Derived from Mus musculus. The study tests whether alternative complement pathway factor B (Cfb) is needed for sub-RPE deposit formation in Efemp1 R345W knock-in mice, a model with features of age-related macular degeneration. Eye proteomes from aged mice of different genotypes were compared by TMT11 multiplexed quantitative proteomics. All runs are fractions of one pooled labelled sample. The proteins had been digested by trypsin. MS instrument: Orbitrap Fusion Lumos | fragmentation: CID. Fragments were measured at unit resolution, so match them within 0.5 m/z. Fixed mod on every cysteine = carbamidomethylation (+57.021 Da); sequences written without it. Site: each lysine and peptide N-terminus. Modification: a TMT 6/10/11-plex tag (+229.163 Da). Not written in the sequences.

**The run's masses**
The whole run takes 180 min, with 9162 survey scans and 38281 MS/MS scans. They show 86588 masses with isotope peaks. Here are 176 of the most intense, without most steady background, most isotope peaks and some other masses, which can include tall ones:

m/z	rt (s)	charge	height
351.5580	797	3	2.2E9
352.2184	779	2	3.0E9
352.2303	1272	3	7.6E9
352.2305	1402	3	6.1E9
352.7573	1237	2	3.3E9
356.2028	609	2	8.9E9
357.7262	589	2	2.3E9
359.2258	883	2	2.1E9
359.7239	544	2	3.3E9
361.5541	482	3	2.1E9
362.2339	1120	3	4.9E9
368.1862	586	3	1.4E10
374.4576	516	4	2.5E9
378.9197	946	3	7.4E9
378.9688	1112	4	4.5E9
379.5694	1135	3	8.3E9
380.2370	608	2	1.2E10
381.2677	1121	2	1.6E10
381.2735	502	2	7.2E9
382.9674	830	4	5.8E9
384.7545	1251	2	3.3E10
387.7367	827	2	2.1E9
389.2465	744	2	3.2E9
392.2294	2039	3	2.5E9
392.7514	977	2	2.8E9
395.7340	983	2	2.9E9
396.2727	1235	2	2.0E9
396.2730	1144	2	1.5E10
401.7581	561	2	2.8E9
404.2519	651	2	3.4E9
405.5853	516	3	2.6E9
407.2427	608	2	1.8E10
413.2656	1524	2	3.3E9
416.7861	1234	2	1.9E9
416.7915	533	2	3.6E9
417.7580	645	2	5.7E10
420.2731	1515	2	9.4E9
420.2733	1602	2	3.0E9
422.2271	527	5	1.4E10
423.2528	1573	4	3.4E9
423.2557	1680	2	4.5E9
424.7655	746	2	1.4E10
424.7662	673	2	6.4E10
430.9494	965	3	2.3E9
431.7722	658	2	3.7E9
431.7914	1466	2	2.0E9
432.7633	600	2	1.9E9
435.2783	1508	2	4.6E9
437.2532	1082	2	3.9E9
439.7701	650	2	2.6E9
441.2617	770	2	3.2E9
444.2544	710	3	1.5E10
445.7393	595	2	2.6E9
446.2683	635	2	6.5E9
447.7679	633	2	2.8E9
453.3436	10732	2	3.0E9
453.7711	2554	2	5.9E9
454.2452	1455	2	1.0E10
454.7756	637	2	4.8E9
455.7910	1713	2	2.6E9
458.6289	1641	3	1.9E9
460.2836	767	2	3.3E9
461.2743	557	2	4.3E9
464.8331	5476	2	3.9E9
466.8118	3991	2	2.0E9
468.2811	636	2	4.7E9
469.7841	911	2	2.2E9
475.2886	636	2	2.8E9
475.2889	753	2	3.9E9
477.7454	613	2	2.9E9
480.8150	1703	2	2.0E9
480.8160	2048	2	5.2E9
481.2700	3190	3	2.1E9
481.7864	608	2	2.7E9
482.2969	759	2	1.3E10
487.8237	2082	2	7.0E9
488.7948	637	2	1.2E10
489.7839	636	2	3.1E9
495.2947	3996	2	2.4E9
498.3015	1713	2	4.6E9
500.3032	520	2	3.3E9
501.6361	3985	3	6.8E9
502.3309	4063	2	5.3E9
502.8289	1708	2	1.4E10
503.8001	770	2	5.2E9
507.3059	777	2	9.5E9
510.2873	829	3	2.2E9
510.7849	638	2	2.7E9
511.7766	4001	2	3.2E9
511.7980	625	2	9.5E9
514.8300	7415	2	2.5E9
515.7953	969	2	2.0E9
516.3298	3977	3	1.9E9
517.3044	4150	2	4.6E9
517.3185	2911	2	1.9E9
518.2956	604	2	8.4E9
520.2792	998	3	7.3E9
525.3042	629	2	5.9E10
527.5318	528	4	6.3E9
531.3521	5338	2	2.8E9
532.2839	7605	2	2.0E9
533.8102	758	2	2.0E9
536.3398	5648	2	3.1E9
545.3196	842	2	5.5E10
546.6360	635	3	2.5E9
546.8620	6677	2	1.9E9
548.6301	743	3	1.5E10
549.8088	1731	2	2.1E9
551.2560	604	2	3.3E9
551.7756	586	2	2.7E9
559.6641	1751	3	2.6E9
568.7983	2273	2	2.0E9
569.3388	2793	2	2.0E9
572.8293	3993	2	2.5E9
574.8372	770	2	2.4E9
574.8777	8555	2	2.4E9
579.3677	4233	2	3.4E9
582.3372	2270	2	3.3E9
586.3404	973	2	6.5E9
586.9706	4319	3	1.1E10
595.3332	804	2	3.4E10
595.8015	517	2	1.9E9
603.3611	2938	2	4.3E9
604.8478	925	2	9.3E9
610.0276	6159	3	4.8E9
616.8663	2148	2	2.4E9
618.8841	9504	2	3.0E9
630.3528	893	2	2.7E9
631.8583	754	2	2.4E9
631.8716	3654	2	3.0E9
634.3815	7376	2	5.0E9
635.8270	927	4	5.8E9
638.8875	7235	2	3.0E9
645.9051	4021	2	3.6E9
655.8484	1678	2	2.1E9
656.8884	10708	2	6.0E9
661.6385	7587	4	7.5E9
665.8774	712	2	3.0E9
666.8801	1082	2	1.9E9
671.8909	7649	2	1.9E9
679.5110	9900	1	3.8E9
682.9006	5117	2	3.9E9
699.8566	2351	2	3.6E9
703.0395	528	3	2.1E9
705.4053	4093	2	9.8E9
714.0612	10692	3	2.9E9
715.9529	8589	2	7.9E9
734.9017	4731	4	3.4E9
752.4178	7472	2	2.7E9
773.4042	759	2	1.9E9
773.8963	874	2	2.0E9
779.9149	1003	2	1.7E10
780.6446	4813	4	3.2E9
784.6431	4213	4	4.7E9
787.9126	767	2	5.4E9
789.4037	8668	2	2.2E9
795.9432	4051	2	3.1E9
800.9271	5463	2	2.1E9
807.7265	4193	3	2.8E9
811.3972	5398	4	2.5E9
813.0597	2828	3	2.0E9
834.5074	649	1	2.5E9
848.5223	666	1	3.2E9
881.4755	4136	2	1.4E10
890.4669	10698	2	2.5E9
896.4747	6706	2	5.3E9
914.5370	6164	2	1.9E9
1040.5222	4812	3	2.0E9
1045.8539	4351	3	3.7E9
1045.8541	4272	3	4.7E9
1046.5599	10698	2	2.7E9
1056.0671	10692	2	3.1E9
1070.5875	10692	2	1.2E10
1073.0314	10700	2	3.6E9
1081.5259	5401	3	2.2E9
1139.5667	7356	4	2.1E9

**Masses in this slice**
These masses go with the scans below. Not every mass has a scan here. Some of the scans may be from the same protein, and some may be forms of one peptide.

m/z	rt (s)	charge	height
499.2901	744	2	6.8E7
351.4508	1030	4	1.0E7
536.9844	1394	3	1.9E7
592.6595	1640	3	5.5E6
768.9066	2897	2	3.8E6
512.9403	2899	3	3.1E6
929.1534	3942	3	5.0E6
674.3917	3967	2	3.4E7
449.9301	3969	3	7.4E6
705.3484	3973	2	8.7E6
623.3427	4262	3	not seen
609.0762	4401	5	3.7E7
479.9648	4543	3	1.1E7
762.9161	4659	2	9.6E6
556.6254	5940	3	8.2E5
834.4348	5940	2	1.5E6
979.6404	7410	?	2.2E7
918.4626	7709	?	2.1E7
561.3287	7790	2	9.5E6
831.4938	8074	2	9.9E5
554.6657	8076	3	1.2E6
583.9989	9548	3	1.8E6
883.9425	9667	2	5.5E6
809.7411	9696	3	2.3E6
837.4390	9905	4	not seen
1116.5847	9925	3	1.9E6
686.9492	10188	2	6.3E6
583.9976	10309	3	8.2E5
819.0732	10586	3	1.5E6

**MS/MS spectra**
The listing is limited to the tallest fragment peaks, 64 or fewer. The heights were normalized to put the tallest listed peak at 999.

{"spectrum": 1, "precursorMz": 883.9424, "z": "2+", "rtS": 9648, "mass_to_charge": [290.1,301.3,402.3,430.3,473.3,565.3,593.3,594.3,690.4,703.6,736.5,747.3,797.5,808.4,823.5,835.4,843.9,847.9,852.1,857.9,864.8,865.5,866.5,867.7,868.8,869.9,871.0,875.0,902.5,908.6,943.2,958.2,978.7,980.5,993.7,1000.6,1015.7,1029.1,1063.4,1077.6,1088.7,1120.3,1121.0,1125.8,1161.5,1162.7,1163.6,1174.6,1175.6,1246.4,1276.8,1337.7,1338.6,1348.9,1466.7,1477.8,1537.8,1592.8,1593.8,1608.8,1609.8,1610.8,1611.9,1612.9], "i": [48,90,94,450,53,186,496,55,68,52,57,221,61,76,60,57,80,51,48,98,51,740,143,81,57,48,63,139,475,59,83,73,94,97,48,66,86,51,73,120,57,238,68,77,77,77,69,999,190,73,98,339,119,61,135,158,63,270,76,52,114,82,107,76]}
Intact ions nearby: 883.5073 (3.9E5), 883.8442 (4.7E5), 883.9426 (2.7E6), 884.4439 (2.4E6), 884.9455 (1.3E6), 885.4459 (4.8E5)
Interpreted peaks:
y2	290.1
b1	301.3
a2	402.3
b2	430.3
a3	565.3
b3	593.3
b3 isotope	594.3
b4	690.4
y7	865.5
y7 isotope	866.5
parent-H2O 2+	875.0
b6	902.5
y8	980.5
b7	1015.7
y9	1077.6
b8	1162.7
b8 isotope	1163.6
y10	1174.6
y10 isotope	1175.6
y11	1337.7
y11 isotope	1338.6
b10	1348.9
y12	1466.7
b11	1477.8
b12	1592.8
b12 isotope	1593.8
Call: AEYPPDLFSVEDR - 0.99

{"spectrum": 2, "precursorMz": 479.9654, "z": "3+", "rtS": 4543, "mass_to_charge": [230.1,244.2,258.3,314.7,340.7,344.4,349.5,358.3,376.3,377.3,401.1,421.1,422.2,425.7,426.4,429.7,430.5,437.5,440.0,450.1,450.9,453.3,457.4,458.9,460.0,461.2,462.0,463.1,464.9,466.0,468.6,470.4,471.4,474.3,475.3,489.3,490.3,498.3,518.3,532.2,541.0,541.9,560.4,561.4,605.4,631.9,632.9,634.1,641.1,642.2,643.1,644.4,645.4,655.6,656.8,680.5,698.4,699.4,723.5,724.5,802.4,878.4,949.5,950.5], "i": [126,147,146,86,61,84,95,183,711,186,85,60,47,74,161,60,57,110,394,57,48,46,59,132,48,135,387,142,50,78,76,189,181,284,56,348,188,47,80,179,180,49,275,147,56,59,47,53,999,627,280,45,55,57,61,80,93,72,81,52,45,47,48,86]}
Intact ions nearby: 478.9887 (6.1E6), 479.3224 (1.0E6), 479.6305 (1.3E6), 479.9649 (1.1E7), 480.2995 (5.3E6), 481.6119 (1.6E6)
Interpreted peaks:
b2 2+	258.3
b3 2+	314.7
b4-H2O 2+	349.5
y1	376.3
y1 isotope	377.3
b5 2+	440.0
y6 2+	462.0
parent-H2O 3+	474.3
y2	489.3
b2-NH3	498.3
b7 2+	532.2
y3	560.4
y4	723.5
b5	878.4
b6	949.5
Call: REISYAIK - 0.99

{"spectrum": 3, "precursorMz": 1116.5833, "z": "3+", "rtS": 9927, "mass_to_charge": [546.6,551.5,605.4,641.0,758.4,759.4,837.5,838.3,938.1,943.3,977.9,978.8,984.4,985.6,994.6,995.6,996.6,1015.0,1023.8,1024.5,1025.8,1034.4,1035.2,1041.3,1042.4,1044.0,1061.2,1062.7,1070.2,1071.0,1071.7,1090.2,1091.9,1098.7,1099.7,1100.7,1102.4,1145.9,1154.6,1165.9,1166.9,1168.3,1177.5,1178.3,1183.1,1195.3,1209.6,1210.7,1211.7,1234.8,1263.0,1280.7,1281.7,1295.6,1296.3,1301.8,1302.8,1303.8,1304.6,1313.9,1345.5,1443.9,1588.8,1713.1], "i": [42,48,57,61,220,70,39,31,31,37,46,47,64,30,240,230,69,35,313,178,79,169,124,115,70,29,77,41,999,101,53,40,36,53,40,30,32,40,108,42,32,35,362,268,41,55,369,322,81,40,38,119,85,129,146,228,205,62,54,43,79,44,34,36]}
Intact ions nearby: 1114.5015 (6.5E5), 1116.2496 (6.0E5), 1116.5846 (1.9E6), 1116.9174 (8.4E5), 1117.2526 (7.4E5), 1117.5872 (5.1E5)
Interpreted peaks:
y12 2+	605.4
y13 2+	641.0
y7	758.4
y7 isotope	759.4
y9	984.4
y9 isotope	985.6
b7	994.6
y21-H2O 2+	1015.0
y21 2+	1023.8
b18 2+	1034.4
y10	1041.3
y10 isotope	1042.4
b19-H2O 2+	1061.2
b19 2+	1070.2
y22-H2O 2+	1071.7
b21 2+	1154.6
y24 2+	1177.5
y12	1209.6
y12 isotope	1210.7
y13	1280.7
y13 isotope	1281.7
b24 2+	1295.6
b10	1301.8
b10 isotope	1302.8
Call: HIAPAFQPPLPPTDGN(+0.98)ALAPAGPEPPSQSSR - 0.40 / HIAPAFQ(+0.98)PPLPPTDGNALAPAGPEPPSQSSR - 0.25 / something unlisted - 0.35

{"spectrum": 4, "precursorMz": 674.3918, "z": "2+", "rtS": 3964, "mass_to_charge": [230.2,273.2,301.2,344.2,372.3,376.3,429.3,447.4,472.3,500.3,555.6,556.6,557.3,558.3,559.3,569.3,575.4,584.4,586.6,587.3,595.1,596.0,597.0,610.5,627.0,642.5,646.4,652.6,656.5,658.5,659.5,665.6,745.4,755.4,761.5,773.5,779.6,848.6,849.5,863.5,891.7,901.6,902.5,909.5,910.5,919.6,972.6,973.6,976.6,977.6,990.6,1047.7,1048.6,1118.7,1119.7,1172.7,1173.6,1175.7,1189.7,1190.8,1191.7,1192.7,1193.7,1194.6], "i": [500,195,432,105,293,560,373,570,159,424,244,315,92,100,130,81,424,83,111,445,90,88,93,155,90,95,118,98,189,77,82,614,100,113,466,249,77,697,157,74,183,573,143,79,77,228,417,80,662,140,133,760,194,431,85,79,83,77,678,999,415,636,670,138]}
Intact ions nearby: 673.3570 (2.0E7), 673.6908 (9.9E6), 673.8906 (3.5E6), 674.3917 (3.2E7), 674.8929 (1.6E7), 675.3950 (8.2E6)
Interpreted peaks:
a1	273.2
b1	301.2
a2	344.2
b2	372.3
y1	376.3
b3	429.3
y2	447.4
a4	472.3
b4	500.3
y3-NH3	558.3
a5	559.3
b5-H2O	569.3
y3	575.4
b5	587.3
parent-H2O 2+	665.6
a6	745.4
b6-H2O	755.4
y4	761.5
b6	773.5
y5	848.6
y5 isotope	849.5
b7	901.6
y6	919.6
b8	972.6
b8 isotope	973.6
y7	976.6
y7 isotope	977.6
y8	1047.7
y8 isotope	1048.6
Call: AAGASWQAK - 0.99

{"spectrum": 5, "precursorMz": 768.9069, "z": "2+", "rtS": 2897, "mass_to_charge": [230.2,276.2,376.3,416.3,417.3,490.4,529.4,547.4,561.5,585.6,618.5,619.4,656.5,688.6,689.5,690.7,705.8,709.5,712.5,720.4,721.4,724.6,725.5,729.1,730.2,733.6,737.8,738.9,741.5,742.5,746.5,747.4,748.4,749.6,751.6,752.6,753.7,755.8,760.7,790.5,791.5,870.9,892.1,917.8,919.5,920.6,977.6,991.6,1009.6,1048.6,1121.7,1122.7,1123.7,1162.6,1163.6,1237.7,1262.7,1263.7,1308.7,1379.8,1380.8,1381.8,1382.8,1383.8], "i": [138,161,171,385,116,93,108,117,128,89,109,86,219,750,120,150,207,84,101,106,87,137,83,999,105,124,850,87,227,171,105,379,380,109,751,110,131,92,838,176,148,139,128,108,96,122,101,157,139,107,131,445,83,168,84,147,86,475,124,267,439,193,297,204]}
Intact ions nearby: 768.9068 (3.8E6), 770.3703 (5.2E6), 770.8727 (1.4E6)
Interpreted peaks:
y1	376.3
b2	416.3
b2 isotope	417.3
y2	490.4
b3-H2O	529.4
b3	547.4
y3	561.5
b4	618.5
b5	747.4
y5	790.5
y6	919.5
y8	1121.7
Call: ADMAETQANK - 0.99

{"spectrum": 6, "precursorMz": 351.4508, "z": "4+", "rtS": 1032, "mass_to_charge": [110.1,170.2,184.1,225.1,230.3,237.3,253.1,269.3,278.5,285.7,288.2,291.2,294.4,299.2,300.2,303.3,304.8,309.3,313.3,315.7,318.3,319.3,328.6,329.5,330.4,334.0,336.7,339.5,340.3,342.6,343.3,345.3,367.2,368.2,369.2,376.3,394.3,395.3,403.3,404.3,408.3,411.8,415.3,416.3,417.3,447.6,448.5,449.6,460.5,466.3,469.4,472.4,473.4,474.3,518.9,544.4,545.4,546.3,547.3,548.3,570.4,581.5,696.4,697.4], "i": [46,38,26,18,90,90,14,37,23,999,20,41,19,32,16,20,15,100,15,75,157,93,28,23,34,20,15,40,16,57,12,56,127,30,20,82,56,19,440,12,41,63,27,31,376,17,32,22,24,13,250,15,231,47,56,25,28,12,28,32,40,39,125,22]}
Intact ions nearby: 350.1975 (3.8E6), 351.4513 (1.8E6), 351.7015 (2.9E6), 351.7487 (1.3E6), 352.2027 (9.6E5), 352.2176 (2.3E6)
Interpreted peaks:
imm H	110.1
b1 2+	184.1
y2 2+	237.3
y3 2+	285.7
b1	367.2
b1 isotope	368.2
y1	376.3
y5 2+	411.8
b5 2+	417.3
y6 2+	469.4
y2	473.4
y2 isotope	474.3
y7 2+	518.9
y3	570.4
b3	581.5
b4	696.4
b4 isotope	697.4
Call: HVDDHPPK - 0.99

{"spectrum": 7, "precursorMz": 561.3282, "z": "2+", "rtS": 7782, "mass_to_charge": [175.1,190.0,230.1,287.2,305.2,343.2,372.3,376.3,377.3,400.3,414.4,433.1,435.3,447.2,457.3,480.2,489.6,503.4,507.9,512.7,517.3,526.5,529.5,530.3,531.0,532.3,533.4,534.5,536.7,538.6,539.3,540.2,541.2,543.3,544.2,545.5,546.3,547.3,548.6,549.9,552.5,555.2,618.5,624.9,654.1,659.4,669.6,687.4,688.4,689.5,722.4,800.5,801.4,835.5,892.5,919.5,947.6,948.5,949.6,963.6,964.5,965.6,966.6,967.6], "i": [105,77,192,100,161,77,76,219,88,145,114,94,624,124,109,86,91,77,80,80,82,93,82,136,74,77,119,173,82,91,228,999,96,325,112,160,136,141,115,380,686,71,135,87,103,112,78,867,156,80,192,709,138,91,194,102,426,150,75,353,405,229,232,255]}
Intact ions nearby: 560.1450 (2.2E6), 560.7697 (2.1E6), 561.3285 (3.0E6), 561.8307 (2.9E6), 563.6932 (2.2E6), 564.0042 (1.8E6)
Interpreted peaks:
y1	175.1
b1	287.2
y2-NH3	305.2
a2	372.3
b2	400.3
y3	435.3
b3	457.3
y4-NH3	547.3
parent-H2O 2+	552.5
a5	659.4
b5-H2O	669.6
b5	687.4
b5 isotope	688.4
y6	722.4
b6	800.5
b6 isotope	801.4
y7	835.5
b7	947.6
b7 isotope	948.5
Call: GLGTELFR - 0.95

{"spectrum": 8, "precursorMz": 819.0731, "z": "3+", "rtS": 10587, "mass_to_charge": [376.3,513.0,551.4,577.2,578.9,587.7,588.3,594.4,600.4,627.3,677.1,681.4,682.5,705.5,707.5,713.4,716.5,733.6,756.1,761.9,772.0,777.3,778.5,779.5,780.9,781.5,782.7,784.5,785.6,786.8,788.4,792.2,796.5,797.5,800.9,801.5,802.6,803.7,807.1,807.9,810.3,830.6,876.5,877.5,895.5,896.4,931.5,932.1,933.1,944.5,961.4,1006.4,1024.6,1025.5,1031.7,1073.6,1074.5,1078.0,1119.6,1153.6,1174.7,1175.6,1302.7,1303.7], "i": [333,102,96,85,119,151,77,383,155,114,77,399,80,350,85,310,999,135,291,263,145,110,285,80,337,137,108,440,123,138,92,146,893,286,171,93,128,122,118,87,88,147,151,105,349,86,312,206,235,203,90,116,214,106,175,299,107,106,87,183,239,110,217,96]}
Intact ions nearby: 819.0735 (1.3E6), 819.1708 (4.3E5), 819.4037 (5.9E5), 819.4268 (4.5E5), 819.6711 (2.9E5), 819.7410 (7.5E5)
Interpreted peaks:
y1	376.3
y6 2+	513.0
b8-H2O 2+	578.9
y2	594.4
b3	600.4
y3	681.4
y3 isotope	682.5
b10-H2O 2+	707.5
b4	713.4
b10 2+	716.5
b11-H2O 2+	772.0
b11 2+	780.9
b5	784.5
b5 isotope	785.6
y4	796.5
y4 isotope	797.5
b12 2+	830.6
y5	895.5
y5 isotope	896.4
b14 2+	931.5
b6	944.5
y6	1024.6
y6 isotope	1025.5
b15-H2O 2+	1031.7
b7	1073.6
b7 isotope	1074.5
y7	1153.6
b8	1174.7
b8 isotope	1175.6
b9	1302.7
b9 isotope	1303.7
Call: QLELACETQEEVDSW(+31.99)K - 0.90

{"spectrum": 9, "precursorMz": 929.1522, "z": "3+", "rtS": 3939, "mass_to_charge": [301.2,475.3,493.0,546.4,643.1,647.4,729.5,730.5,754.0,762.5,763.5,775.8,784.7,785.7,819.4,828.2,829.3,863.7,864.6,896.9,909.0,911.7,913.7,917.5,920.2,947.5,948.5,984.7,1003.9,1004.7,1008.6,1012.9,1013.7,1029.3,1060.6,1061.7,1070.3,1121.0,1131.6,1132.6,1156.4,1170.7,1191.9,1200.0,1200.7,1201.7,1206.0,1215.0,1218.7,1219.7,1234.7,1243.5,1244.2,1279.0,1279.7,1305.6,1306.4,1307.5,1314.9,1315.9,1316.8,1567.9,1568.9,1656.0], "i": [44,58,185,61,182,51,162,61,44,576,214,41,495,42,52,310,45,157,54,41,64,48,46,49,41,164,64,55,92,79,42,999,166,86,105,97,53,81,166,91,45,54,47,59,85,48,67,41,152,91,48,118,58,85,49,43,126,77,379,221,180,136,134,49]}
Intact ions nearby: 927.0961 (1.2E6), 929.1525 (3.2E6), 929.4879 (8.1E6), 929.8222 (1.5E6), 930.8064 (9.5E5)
Interpreted peaks:
b1	301.2
b3	475.3
y7 2+	493.0
b4	546.4
y10 2+	643.1
b5	647.4
y5	729.5
y5 isotope	730.5
b6	762.5
b6 isotope	763.5
y13 2+	784.7
b7	819.4
y14 2+	828.2
y15 2+	863.7
y16 2+	920.2
b8	947.5
b8 isotope	948.5
y7	984.7
y18 2+	1012.9
b19 2+	1029.3
b9	1060.6
y19 2+	1070.3
y20 2+	1121.0
b10	1131.6
b10 isotope	1132.6
y21 2+	1156.4
b11-H2O	1200.7
b11	1218.7
b11 isotope	1219.7
y23 2+	1243.5
y13	1567.9
y13 isotope	1568.9
Call: ASSATDGQLASPGENGEVRPGQAK - 0.99

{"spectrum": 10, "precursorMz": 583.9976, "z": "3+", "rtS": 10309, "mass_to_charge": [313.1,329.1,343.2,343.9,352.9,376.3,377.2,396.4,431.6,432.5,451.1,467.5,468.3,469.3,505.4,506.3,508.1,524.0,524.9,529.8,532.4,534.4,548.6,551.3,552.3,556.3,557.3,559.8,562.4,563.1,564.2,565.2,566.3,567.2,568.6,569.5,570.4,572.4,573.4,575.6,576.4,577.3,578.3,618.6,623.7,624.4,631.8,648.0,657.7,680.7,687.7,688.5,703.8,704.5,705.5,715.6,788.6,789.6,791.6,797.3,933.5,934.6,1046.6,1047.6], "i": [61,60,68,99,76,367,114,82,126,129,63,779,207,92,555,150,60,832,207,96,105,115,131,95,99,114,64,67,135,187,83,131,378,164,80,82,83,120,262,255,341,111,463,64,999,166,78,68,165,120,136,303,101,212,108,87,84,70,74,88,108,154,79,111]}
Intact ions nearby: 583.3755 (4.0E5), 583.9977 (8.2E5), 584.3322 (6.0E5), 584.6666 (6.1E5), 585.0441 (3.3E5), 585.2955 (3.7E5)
Interpreted peaks:
b1	343.2
y1	376.3
y1 isotope	377.2
b5 2+	396.4
y2	505.4
y2 isotope	506.3
y7 2+	524.0
y8 2+	573.4
parent-H2O 3+	578.3
b9 2+	623.7
b4 or y10 2+	704.5
y4	715.6
b5	791.6
y7	1046.6
Call: LM(+15.99)DVSPFLPEK - 0.60 / LYNSPEELAQK - 0.15 / something unlisted - 0.25

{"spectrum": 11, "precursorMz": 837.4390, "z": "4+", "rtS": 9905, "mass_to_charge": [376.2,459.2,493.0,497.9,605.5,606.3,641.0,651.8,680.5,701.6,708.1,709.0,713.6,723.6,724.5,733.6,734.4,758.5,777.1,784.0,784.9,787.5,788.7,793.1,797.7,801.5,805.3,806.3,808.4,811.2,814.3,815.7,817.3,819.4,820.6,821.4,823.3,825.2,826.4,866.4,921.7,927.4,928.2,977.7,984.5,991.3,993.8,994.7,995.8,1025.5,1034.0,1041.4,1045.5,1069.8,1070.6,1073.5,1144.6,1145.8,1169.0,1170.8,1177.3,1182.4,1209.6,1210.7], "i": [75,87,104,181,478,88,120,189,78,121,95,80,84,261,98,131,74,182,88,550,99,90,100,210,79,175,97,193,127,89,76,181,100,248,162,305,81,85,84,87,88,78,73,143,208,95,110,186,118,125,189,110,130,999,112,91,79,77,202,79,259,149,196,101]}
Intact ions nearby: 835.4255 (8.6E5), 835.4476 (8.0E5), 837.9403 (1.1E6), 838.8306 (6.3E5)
Interpreted peaks:
y9 2+	493.0
b7 2+	497.9
y12 2+	605.5
y13 2+	641.0
b5-H2O	701.6
y7	758.5
b6	866.4
y9	984.5
b7	994.7
b7 isotope	995.8
b18 2+	1034.0
y10	1041.4
b19 2+	1069.8
b21-H2O 2+	1144.6
b9-H2O	1170.8
y24 2+	1177.3
b22 2+	1182.4
y12	1209.6
y12 isotope	1210.7
Call: HIAPAFQPPLPPTDGNALAPAGPEPPSQSSR - 0.90

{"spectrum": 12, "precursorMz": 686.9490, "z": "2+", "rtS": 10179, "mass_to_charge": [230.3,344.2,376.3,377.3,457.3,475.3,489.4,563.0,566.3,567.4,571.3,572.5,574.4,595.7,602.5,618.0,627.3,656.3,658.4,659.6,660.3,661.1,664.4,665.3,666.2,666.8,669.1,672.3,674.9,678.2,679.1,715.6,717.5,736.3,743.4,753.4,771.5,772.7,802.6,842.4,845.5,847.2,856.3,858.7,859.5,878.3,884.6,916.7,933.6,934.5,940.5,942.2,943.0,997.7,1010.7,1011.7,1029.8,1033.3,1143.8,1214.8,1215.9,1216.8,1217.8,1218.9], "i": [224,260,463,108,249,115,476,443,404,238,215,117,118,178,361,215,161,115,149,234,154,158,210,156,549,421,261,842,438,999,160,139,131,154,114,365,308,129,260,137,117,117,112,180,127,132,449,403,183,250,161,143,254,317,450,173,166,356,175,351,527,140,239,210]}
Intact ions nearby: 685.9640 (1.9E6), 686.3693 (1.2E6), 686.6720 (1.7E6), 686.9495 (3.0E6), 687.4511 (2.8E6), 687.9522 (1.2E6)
Interpreted peaks:
b1	344.2
y1	376.3
y1 isotope	377.3
b2	457.3
y2	489.4
b3	571.3
y3	602.5
b4	658.4
parent-H2O 2+	678.2
y4	715.6
b5-H2O	753.4
b5	771.5
b5 isotope	772.7
y5	802.6
b6	884.6
y6	916.7
b7	997.7
y7	1029.8
Call: NLNSLLLK - 0.99

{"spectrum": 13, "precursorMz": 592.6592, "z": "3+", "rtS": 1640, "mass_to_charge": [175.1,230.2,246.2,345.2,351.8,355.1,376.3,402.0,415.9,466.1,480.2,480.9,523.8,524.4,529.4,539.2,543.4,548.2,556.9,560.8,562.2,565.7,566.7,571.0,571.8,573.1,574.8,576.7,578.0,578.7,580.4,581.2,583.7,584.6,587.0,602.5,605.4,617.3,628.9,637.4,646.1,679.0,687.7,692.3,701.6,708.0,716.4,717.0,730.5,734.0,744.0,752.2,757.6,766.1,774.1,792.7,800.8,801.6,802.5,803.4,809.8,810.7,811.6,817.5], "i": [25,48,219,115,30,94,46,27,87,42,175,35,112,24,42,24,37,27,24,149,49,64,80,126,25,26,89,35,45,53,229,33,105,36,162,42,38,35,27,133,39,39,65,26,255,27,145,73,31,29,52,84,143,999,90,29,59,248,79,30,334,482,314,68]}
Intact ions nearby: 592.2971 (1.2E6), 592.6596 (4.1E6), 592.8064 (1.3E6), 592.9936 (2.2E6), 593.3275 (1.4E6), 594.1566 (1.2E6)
Interpreted peaks:
y1	175.1
y2	246.2
b1	345.2
b3 2+	415.9
b4 2+	480.2
b5 2+	523.8
b6 2+	580.4
parent-H2O 3+	587.0
y5	617.3
b7 2+	637.4
b8 2+	701.6
y10 2+	716.4
y6	730.5
b9 2+	766.1
b10 2+	801.6
y7	817.5
Call: DKQESLNQEAR - 0.99

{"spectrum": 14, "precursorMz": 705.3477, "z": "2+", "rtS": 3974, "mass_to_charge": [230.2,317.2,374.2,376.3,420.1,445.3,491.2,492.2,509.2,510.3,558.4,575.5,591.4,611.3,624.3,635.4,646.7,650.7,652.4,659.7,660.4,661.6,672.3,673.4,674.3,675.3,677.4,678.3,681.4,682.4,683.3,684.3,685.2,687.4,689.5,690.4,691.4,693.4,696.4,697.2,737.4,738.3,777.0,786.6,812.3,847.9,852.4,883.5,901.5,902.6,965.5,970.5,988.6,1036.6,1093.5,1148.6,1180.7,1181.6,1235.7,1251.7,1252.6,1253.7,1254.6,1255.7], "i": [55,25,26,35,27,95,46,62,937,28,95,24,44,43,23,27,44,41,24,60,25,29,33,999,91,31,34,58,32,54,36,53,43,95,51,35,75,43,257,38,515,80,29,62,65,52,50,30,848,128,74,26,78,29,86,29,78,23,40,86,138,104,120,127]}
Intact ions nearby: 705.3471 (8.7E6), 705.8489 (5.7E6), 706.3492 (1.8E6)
Interpreted peaks:
b1	317.2
b2	374.2
b3	445.3
y4-H2O	491.2
y4-NH3	492.2
y4	509.2
y4 isotope	510.3
b4	558.4
y5	624.3
b5	673.4
b5 isotope	674.3
parent-H2O 2+	696.4
y6	737.4
y6 isotope	738.3
b6	786.6
y7	852.4
b7-H2O	883.5
b7	901.5
b7 isotope	902.6
y8	965.5
b8-H2O	970.5
b8	988.6
y9	1036.6
y10	1093.5
b9	1148.6
b10	1235.7
Call: SGALDLDSCSR - 0.99

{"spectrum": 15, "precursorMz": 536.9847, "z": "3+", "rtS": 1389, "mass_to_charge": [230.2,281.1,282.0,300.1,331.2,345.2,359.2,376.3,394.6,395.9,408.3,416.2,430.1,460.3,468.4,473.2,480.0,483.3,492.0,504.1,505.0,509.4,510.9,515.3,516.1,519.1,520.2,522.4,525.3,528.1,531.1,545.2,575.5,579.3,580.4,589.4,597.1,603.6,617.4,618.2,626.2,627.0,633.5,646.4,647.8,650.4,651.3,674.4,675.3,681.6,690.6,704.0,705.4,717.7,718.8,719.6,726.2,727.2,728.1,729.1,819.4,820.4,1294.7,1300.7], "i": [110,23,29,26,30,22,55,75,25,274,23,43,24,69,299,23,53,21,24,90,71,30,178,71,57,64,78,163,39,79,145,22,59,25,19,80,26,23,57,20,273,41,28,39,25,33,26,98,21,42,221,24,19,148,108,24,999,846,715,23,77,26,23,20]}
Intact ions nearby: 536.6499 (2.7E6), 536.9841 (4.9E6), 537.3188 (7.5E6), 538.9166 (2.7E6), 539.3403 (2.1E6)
Interpreted peaks:
a1	331.2
b1	359.2
y1	376.3
y3 2+	395.9
y5 2+	510.9
parent-H2O 3+	531.1
y6 2+	575.5
b3	589.4
y7 2+	626.2
b4	690.6
b5	819.4
b5 isotope	820.4
Call: ETETEGKK - 0.99

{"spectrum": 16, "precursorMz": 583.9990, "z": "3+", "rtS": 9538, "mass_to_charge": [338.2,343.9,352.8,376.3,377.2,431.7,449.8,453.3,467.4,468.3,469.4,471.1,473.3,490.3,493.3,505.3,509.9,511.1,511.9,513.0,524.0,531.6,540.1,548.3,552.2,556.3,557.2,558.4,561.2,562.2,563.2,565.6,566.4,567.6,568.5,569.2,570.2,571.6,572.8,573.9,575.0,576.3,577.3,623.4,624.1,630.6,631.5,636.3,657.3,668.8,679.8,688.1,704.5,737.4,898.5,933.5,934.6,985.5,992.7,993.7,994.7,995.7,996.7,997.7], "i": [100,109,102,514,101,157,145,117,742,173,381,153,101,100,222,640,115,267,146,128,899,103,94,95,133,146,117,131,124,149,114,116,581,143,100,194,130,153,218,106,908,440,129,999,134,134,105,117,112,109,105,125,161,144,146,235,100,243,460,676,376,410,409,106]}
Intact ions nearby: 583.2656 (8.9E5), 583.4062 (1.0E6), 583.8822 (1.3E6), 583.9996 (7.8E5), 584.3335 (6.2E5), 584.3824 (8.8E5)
Interpreted peaks:
y1	376.3
y1 isotope	377.2
y5 2+	431.7
b2	490.3
y2	505.3
y7 2+	524.0
b8 2+	575.0
b9 2+	623.4
b10 2+	688.1
b4 or y10 2+	704.5
Call: LM(+15.99)DVSPFLPEK - 0.90

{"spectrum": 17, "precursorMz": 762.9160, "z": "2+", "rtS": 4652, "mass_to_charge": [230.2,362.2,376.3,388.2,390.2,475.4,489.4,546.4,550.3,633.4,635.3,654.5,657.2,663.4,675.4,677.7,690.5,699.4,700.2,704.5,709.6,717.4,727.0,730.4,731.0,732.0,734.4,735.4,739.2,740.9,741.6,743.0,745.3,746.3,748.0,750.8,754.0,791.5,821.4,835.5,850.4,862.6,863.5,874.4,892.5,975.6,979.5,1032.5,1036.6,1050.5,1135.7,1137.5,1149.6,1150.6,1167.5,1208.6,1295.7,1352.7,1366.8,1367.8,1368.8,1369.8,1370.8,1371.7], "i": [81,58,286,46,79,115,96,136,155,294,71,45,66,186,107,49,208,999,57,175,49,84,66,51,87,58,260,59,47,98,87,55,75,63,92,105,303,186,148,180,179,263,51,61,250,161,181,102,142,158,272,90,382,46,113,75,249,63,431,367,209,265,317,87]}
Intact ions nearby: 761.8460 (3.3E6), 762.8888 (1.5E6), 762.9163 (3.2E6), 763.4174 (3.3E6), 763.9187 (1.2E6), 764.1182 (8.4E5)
Interpreted peaks:
a1	362.2
y1	376.3
b1	390.2
y2	475.4
y3	546.4
b2	550.3
y4	633.4
a3	635.3
b3	663.4
y5	704.5
b4-NH3	717.4
b4	734.4
b4 isotope	735.4
parent-H2O 2+	754.0
y6	791.5
b5	821.4
y7	862.6
y7 isotope	863.5
b6-H2O	874.4
b6	892.5
y8	975.6
b7	979.5
b8-H2O	1032.5
b8	1050.5
y9	1135.7
b9	1149.6
b9 isotope	1150.6
Call: CCLASASAVK - 0.99

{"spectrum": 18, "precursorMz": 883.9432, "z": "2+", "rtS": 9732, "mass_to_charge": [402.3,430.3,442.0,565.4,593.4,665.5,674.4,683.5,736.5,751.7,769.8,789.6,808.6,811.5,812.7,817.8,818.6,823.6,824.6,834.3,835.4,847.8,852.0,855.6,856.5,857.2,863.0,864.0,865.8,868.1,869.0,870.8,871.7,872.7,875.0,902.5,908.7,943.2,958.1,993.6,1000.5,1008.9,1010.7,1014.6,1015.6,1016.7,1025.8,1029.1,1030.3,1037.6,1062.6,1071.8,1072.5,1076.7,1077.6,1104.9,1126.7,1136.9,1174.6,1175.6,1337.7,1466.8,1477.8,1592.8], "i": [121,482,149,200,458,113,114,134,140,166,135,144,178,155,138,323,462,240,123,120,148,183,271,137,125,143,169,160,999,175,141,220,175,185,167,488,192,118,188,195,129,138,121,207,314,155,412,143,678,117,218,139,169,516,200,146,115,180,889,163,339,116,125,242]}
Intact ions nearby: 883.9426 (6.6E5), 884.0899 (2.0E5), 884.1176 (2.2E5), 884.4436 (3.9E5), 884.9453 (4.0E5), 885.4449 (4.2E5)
Same precursor as scan 1. Recurring here: that scan's b6, b7, b11, b12, y9, y10, y11 and y12.
Interpreted peaks:
a2	402.3
b2	430.3
a3	565.4
b3	593.4
parent-H2O 2+	875.0
b6	902.5
b7	1015.6
b7 isotope	1016.7
y9	1077.6
y10	1174.6
y10 isotope	1175.6
y11	1337.7
y12	1466.8
b11	1477.8
b12	1592.8
Call: AEYPPDLFSVEDR - 0.99

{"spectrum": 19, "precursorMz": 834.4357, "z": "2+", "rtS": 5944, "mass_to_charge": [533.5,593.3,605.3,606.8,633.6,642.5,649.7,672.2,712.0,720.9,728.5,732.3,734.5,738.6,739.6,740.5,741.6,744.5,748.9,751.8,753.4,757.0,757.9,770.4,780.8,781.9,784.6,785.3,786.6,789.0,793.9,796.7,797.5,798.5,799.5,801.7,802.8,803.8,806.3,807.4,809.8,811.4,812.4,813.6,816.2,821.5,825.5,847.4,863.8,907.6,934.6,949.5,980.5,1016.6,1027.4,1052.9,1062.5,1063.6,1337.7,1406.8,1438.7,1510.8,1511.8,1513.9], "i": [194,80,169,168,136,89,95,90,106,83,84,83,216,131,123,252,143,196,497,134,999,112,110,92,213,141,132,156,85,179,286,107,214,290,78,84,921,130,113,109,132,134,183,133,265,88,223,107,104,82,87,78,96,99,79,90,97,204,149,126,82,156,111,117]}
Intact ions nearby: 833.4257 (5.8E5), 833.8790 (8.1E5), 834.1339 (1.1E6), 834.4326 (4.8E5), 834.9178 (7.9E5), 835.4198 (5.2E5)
Interpreted peaks:
y5	605.3
b6 or y6	734.5
y7	821.5
parent-H2O 2+	825.5
b7	847.4
y8 or b8	934.6
y10	1062.5
b9	1063.6
y13	1337.7
b12	1406.8
Call: TSTSGAISELTESR - 0.90

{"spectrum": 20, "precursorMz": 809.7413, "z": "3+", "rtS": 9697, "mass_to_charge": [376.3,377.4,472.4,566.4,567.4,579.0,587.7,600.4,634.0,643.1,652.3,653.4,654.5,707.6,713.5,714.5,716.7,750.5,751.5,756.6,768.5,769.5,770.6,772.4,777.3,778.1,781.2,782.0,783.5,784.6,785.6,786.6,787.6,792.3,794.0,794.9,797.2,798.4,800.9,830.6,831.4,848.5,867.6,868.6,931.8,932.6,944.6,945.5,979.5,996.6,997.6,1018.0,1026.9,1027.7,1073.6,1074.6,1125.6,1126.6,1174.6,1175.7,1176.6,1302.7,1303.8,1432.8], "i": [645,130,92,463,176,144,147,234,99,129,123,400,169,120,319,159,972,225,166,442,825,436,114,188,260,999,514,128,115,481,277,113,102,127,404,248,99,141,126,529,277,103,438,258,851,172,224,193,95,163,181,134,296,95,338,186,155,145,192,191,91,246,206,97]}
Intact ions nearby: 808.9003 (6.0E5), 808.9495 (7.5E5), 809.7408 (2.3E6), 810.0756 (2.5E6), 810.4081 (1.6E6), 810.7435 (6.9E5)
Compared with scan 8, this peptide measures about 28.00 Da lighter. Shared peaks include that scan's b7, b8, b9, b10 2+, b11 2+, b12 2+, b14 2+ and y1. Moved by the same mass: scan 8's y2 to 566.4, y3 to 653.4, y4 to 768.5, y5 to 867.6, y6 to 996.6.
Interpreted peaks:
y1	376.3
y1 isotope	377.4
y2	566.4
y2 isotope	567.4
b8-H2O 2+	579.0
b8 2+	587.7
b3	600.4
b9-H2O 2+	643.1
y3	653.4
y3 isotope	654.5
b10-H2O 2+	707.6
b4	713.5
b4 isotope	714.5
b10 2+	716.7
y4-H2O	750.5
a5	756.6
y4	768.5
y4 isotope	769.5
b11 2+	781.2
b5	784.6
b5 isotope	785.6
b12 2+	830.6
y5	867.6
y5 isotope	868.6
b14 2+	931.8
b6	944.6
y6	996.6
b7	1073.6
b7 isotope	1074.6
y7	1125.6
b8	1174.6
b9	1302.7
b9 isotope	1303.8
Call: QLELACETQEEVDSW(+3.99)K - 0.90

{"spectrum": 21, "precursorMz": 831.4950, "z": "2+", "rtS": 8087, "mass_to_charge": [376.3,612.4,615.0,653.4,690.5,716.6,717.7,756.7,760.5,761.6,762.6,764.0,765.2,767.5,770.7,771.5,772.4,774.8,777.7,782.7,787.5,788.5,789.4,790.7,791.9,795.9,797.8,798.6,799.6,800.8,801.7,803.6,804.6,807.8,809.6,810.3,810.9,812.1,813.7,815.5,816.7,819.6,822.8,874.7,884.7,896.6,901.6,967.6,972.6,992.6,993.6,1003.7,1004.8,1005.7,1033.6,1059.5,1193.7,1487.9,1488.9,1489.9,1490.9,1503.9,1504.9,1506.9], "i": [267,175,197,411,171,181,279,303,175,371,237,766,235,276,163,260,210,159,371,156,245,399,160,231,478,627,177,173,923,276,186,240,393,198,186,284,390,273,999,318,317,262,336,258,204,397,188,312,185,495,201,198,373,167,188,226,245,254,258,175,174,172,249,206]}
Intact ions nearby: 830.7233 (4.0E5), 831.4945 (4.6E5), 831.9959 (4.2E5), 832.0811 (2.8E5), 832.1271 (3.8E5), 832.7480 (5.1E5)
Interpreted peaks:
y1	376.3
y4	690.5
y5	761.6
y5 isotope	762.6
b5-NH3	771.5
b5	788.5
b5 isotope	789.4
parent-H2O 2+	822.8
y6	874.7
b6-NH3	884.7
b6	901.6
b7	972.6
y7	1003.7
Call: TQSLELANSLK - 0.90

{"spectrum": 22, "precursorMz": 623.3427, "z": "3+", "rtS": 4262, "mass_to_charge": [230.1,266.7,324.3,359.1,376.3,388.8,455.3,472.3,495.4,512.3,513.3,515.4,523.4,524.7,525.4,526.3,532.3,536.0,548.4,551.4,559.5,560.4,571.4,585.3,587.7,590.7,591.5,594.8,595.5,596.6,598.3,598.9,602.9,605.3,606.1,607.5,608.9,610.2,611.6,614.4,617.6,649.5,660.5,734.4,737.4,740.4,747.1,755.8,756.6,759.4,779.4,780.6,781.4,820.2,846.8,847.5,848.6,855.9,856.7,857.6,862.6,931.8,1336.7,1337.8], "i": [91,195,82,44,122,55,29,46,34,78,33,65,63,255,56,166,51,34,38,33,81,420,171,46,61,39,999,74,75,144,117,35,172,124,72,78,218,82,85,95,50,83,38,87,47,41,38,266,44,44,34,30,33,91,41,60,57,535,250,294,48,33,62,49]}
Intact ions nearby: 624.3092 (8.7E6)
Interpreted peaks:
y2 2+	266.7
y3 2+	324.3
b1	359.1
y1	376.3
y4 2+	388.8
b2	472.3
y2-NH3	515.4
y2	532.3
b3	571.4
b8 2+	611.6
parent-H2O 3+	617.6
y8 2+	649.5
b4	734.4
y10 2+	755.8
y4-NH3	759.4
b5	862.6
b9	1336.7
b9 isotope	1337.8
Call: ELVYQTEEDRK - 0.99

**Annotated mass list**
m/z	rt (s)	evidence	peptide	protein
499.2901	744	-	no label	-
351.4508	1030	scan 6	HVDDHPPK	Tjp1
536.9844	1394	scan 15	ETETEGKK	Slc24a1
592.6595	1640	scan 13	DKQESLNQEAR	Slc24a1
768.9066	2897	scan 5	ADMAETQANK	Myh7b
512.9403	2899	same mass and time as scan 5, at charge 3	ADMAETQANK	Myh7b
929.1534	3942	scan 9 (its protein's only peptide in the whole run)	ASSATDGQLASPGENGEVRPGQAK	Prkce (rests on one peptide)
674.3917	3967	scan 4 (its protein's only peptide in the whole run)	AAGASWQAK	Abca4 (rests on one peptide)
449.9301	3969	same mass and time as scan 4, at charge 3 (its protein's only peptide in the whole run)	AAGASWQAK	Abca4 (rests on one peptide)
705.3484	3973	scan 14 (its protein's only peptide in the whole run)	SGALDLDSCSR	Myorg (rests on one peptide)
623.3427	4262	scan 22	ELVYQTEEDRK	Myh7b
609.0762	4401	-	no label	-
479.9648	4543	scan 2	REISYAIK	Dnm1 (or a close relative)
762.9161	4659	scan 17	CCLASASAVK	Thnsl2
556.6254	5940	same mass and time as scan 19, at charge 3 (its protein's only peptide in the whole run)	TSTSGAISELTESR	Specc1 (rests on one peptide)
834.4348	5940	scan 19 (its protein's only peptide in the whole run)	TSTSGAISELTESR	Specc1 (rests on one peptide)
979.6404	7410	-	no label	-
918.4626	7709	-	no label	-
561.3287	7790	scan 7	GLGTELFR	Myh7b
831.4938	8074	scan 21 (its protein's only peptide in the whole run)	TQSLELANSLK	Sh2d4a (rests on one peptide)
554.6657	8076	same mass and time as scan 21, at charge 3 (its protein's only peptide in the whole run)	TQSLELANSLK	Sh2d4a (rests on one peptide)
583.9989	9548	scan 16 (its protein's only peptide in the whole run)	LM(+15.99)DVSPFLPEK	Mtcl1 (rests on one peptide)
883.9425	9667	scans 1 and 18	AEYPPDLFSVEDR	Slc24a1
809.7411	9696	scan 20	QLELACETQEEVDSW(+3.99)K	Dnm1
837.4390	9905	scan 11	HIAPAFQPPLPPTDGNALAPAGPEPPSQSSR	Arhgap17
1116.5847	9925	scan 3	HIAPAFQPPLPPTDGN(+0.98)ALAPAGPEPPSQSSR (only a guess)	Arhgap17, if the peptide is right
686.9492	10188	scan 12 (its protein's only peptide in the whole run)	NLNSLLLK	Tcaf2 (rests on one peptide)
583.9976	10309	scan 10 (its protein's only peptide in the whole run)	LM(+15.99)DVSPFLPEK (uncertain)	Mtcl1, if the peptide is right (rests on one peptide)
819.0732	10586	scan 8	QLELACETQEEVDSW(+31.99)K	Dnm1

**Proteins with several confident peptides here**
- Scans 1, 13, 15 and 18: 3 peptides of Sodium/potassium/calcium exchanger 1 (Slc24a1, Q91WD8). These scans cover residues 405-417, 657-667 and 730-737 of its 1130 residues.
- Scans 2, 8 and 20: 2 peptides of Dynamin-1 (Dnm1, P39053). These scans cover residues 386-393 and 602-617 of its 867 residues. 1 of the peptides could also come from a close relative.
- Scans 5, 7 and 22: 3 peptides of Myosin-7B (Myh7b, A2AQP0). These scans cover residues 1483-1490, 1856-1866 and 1917-1926 of its 1941 residues.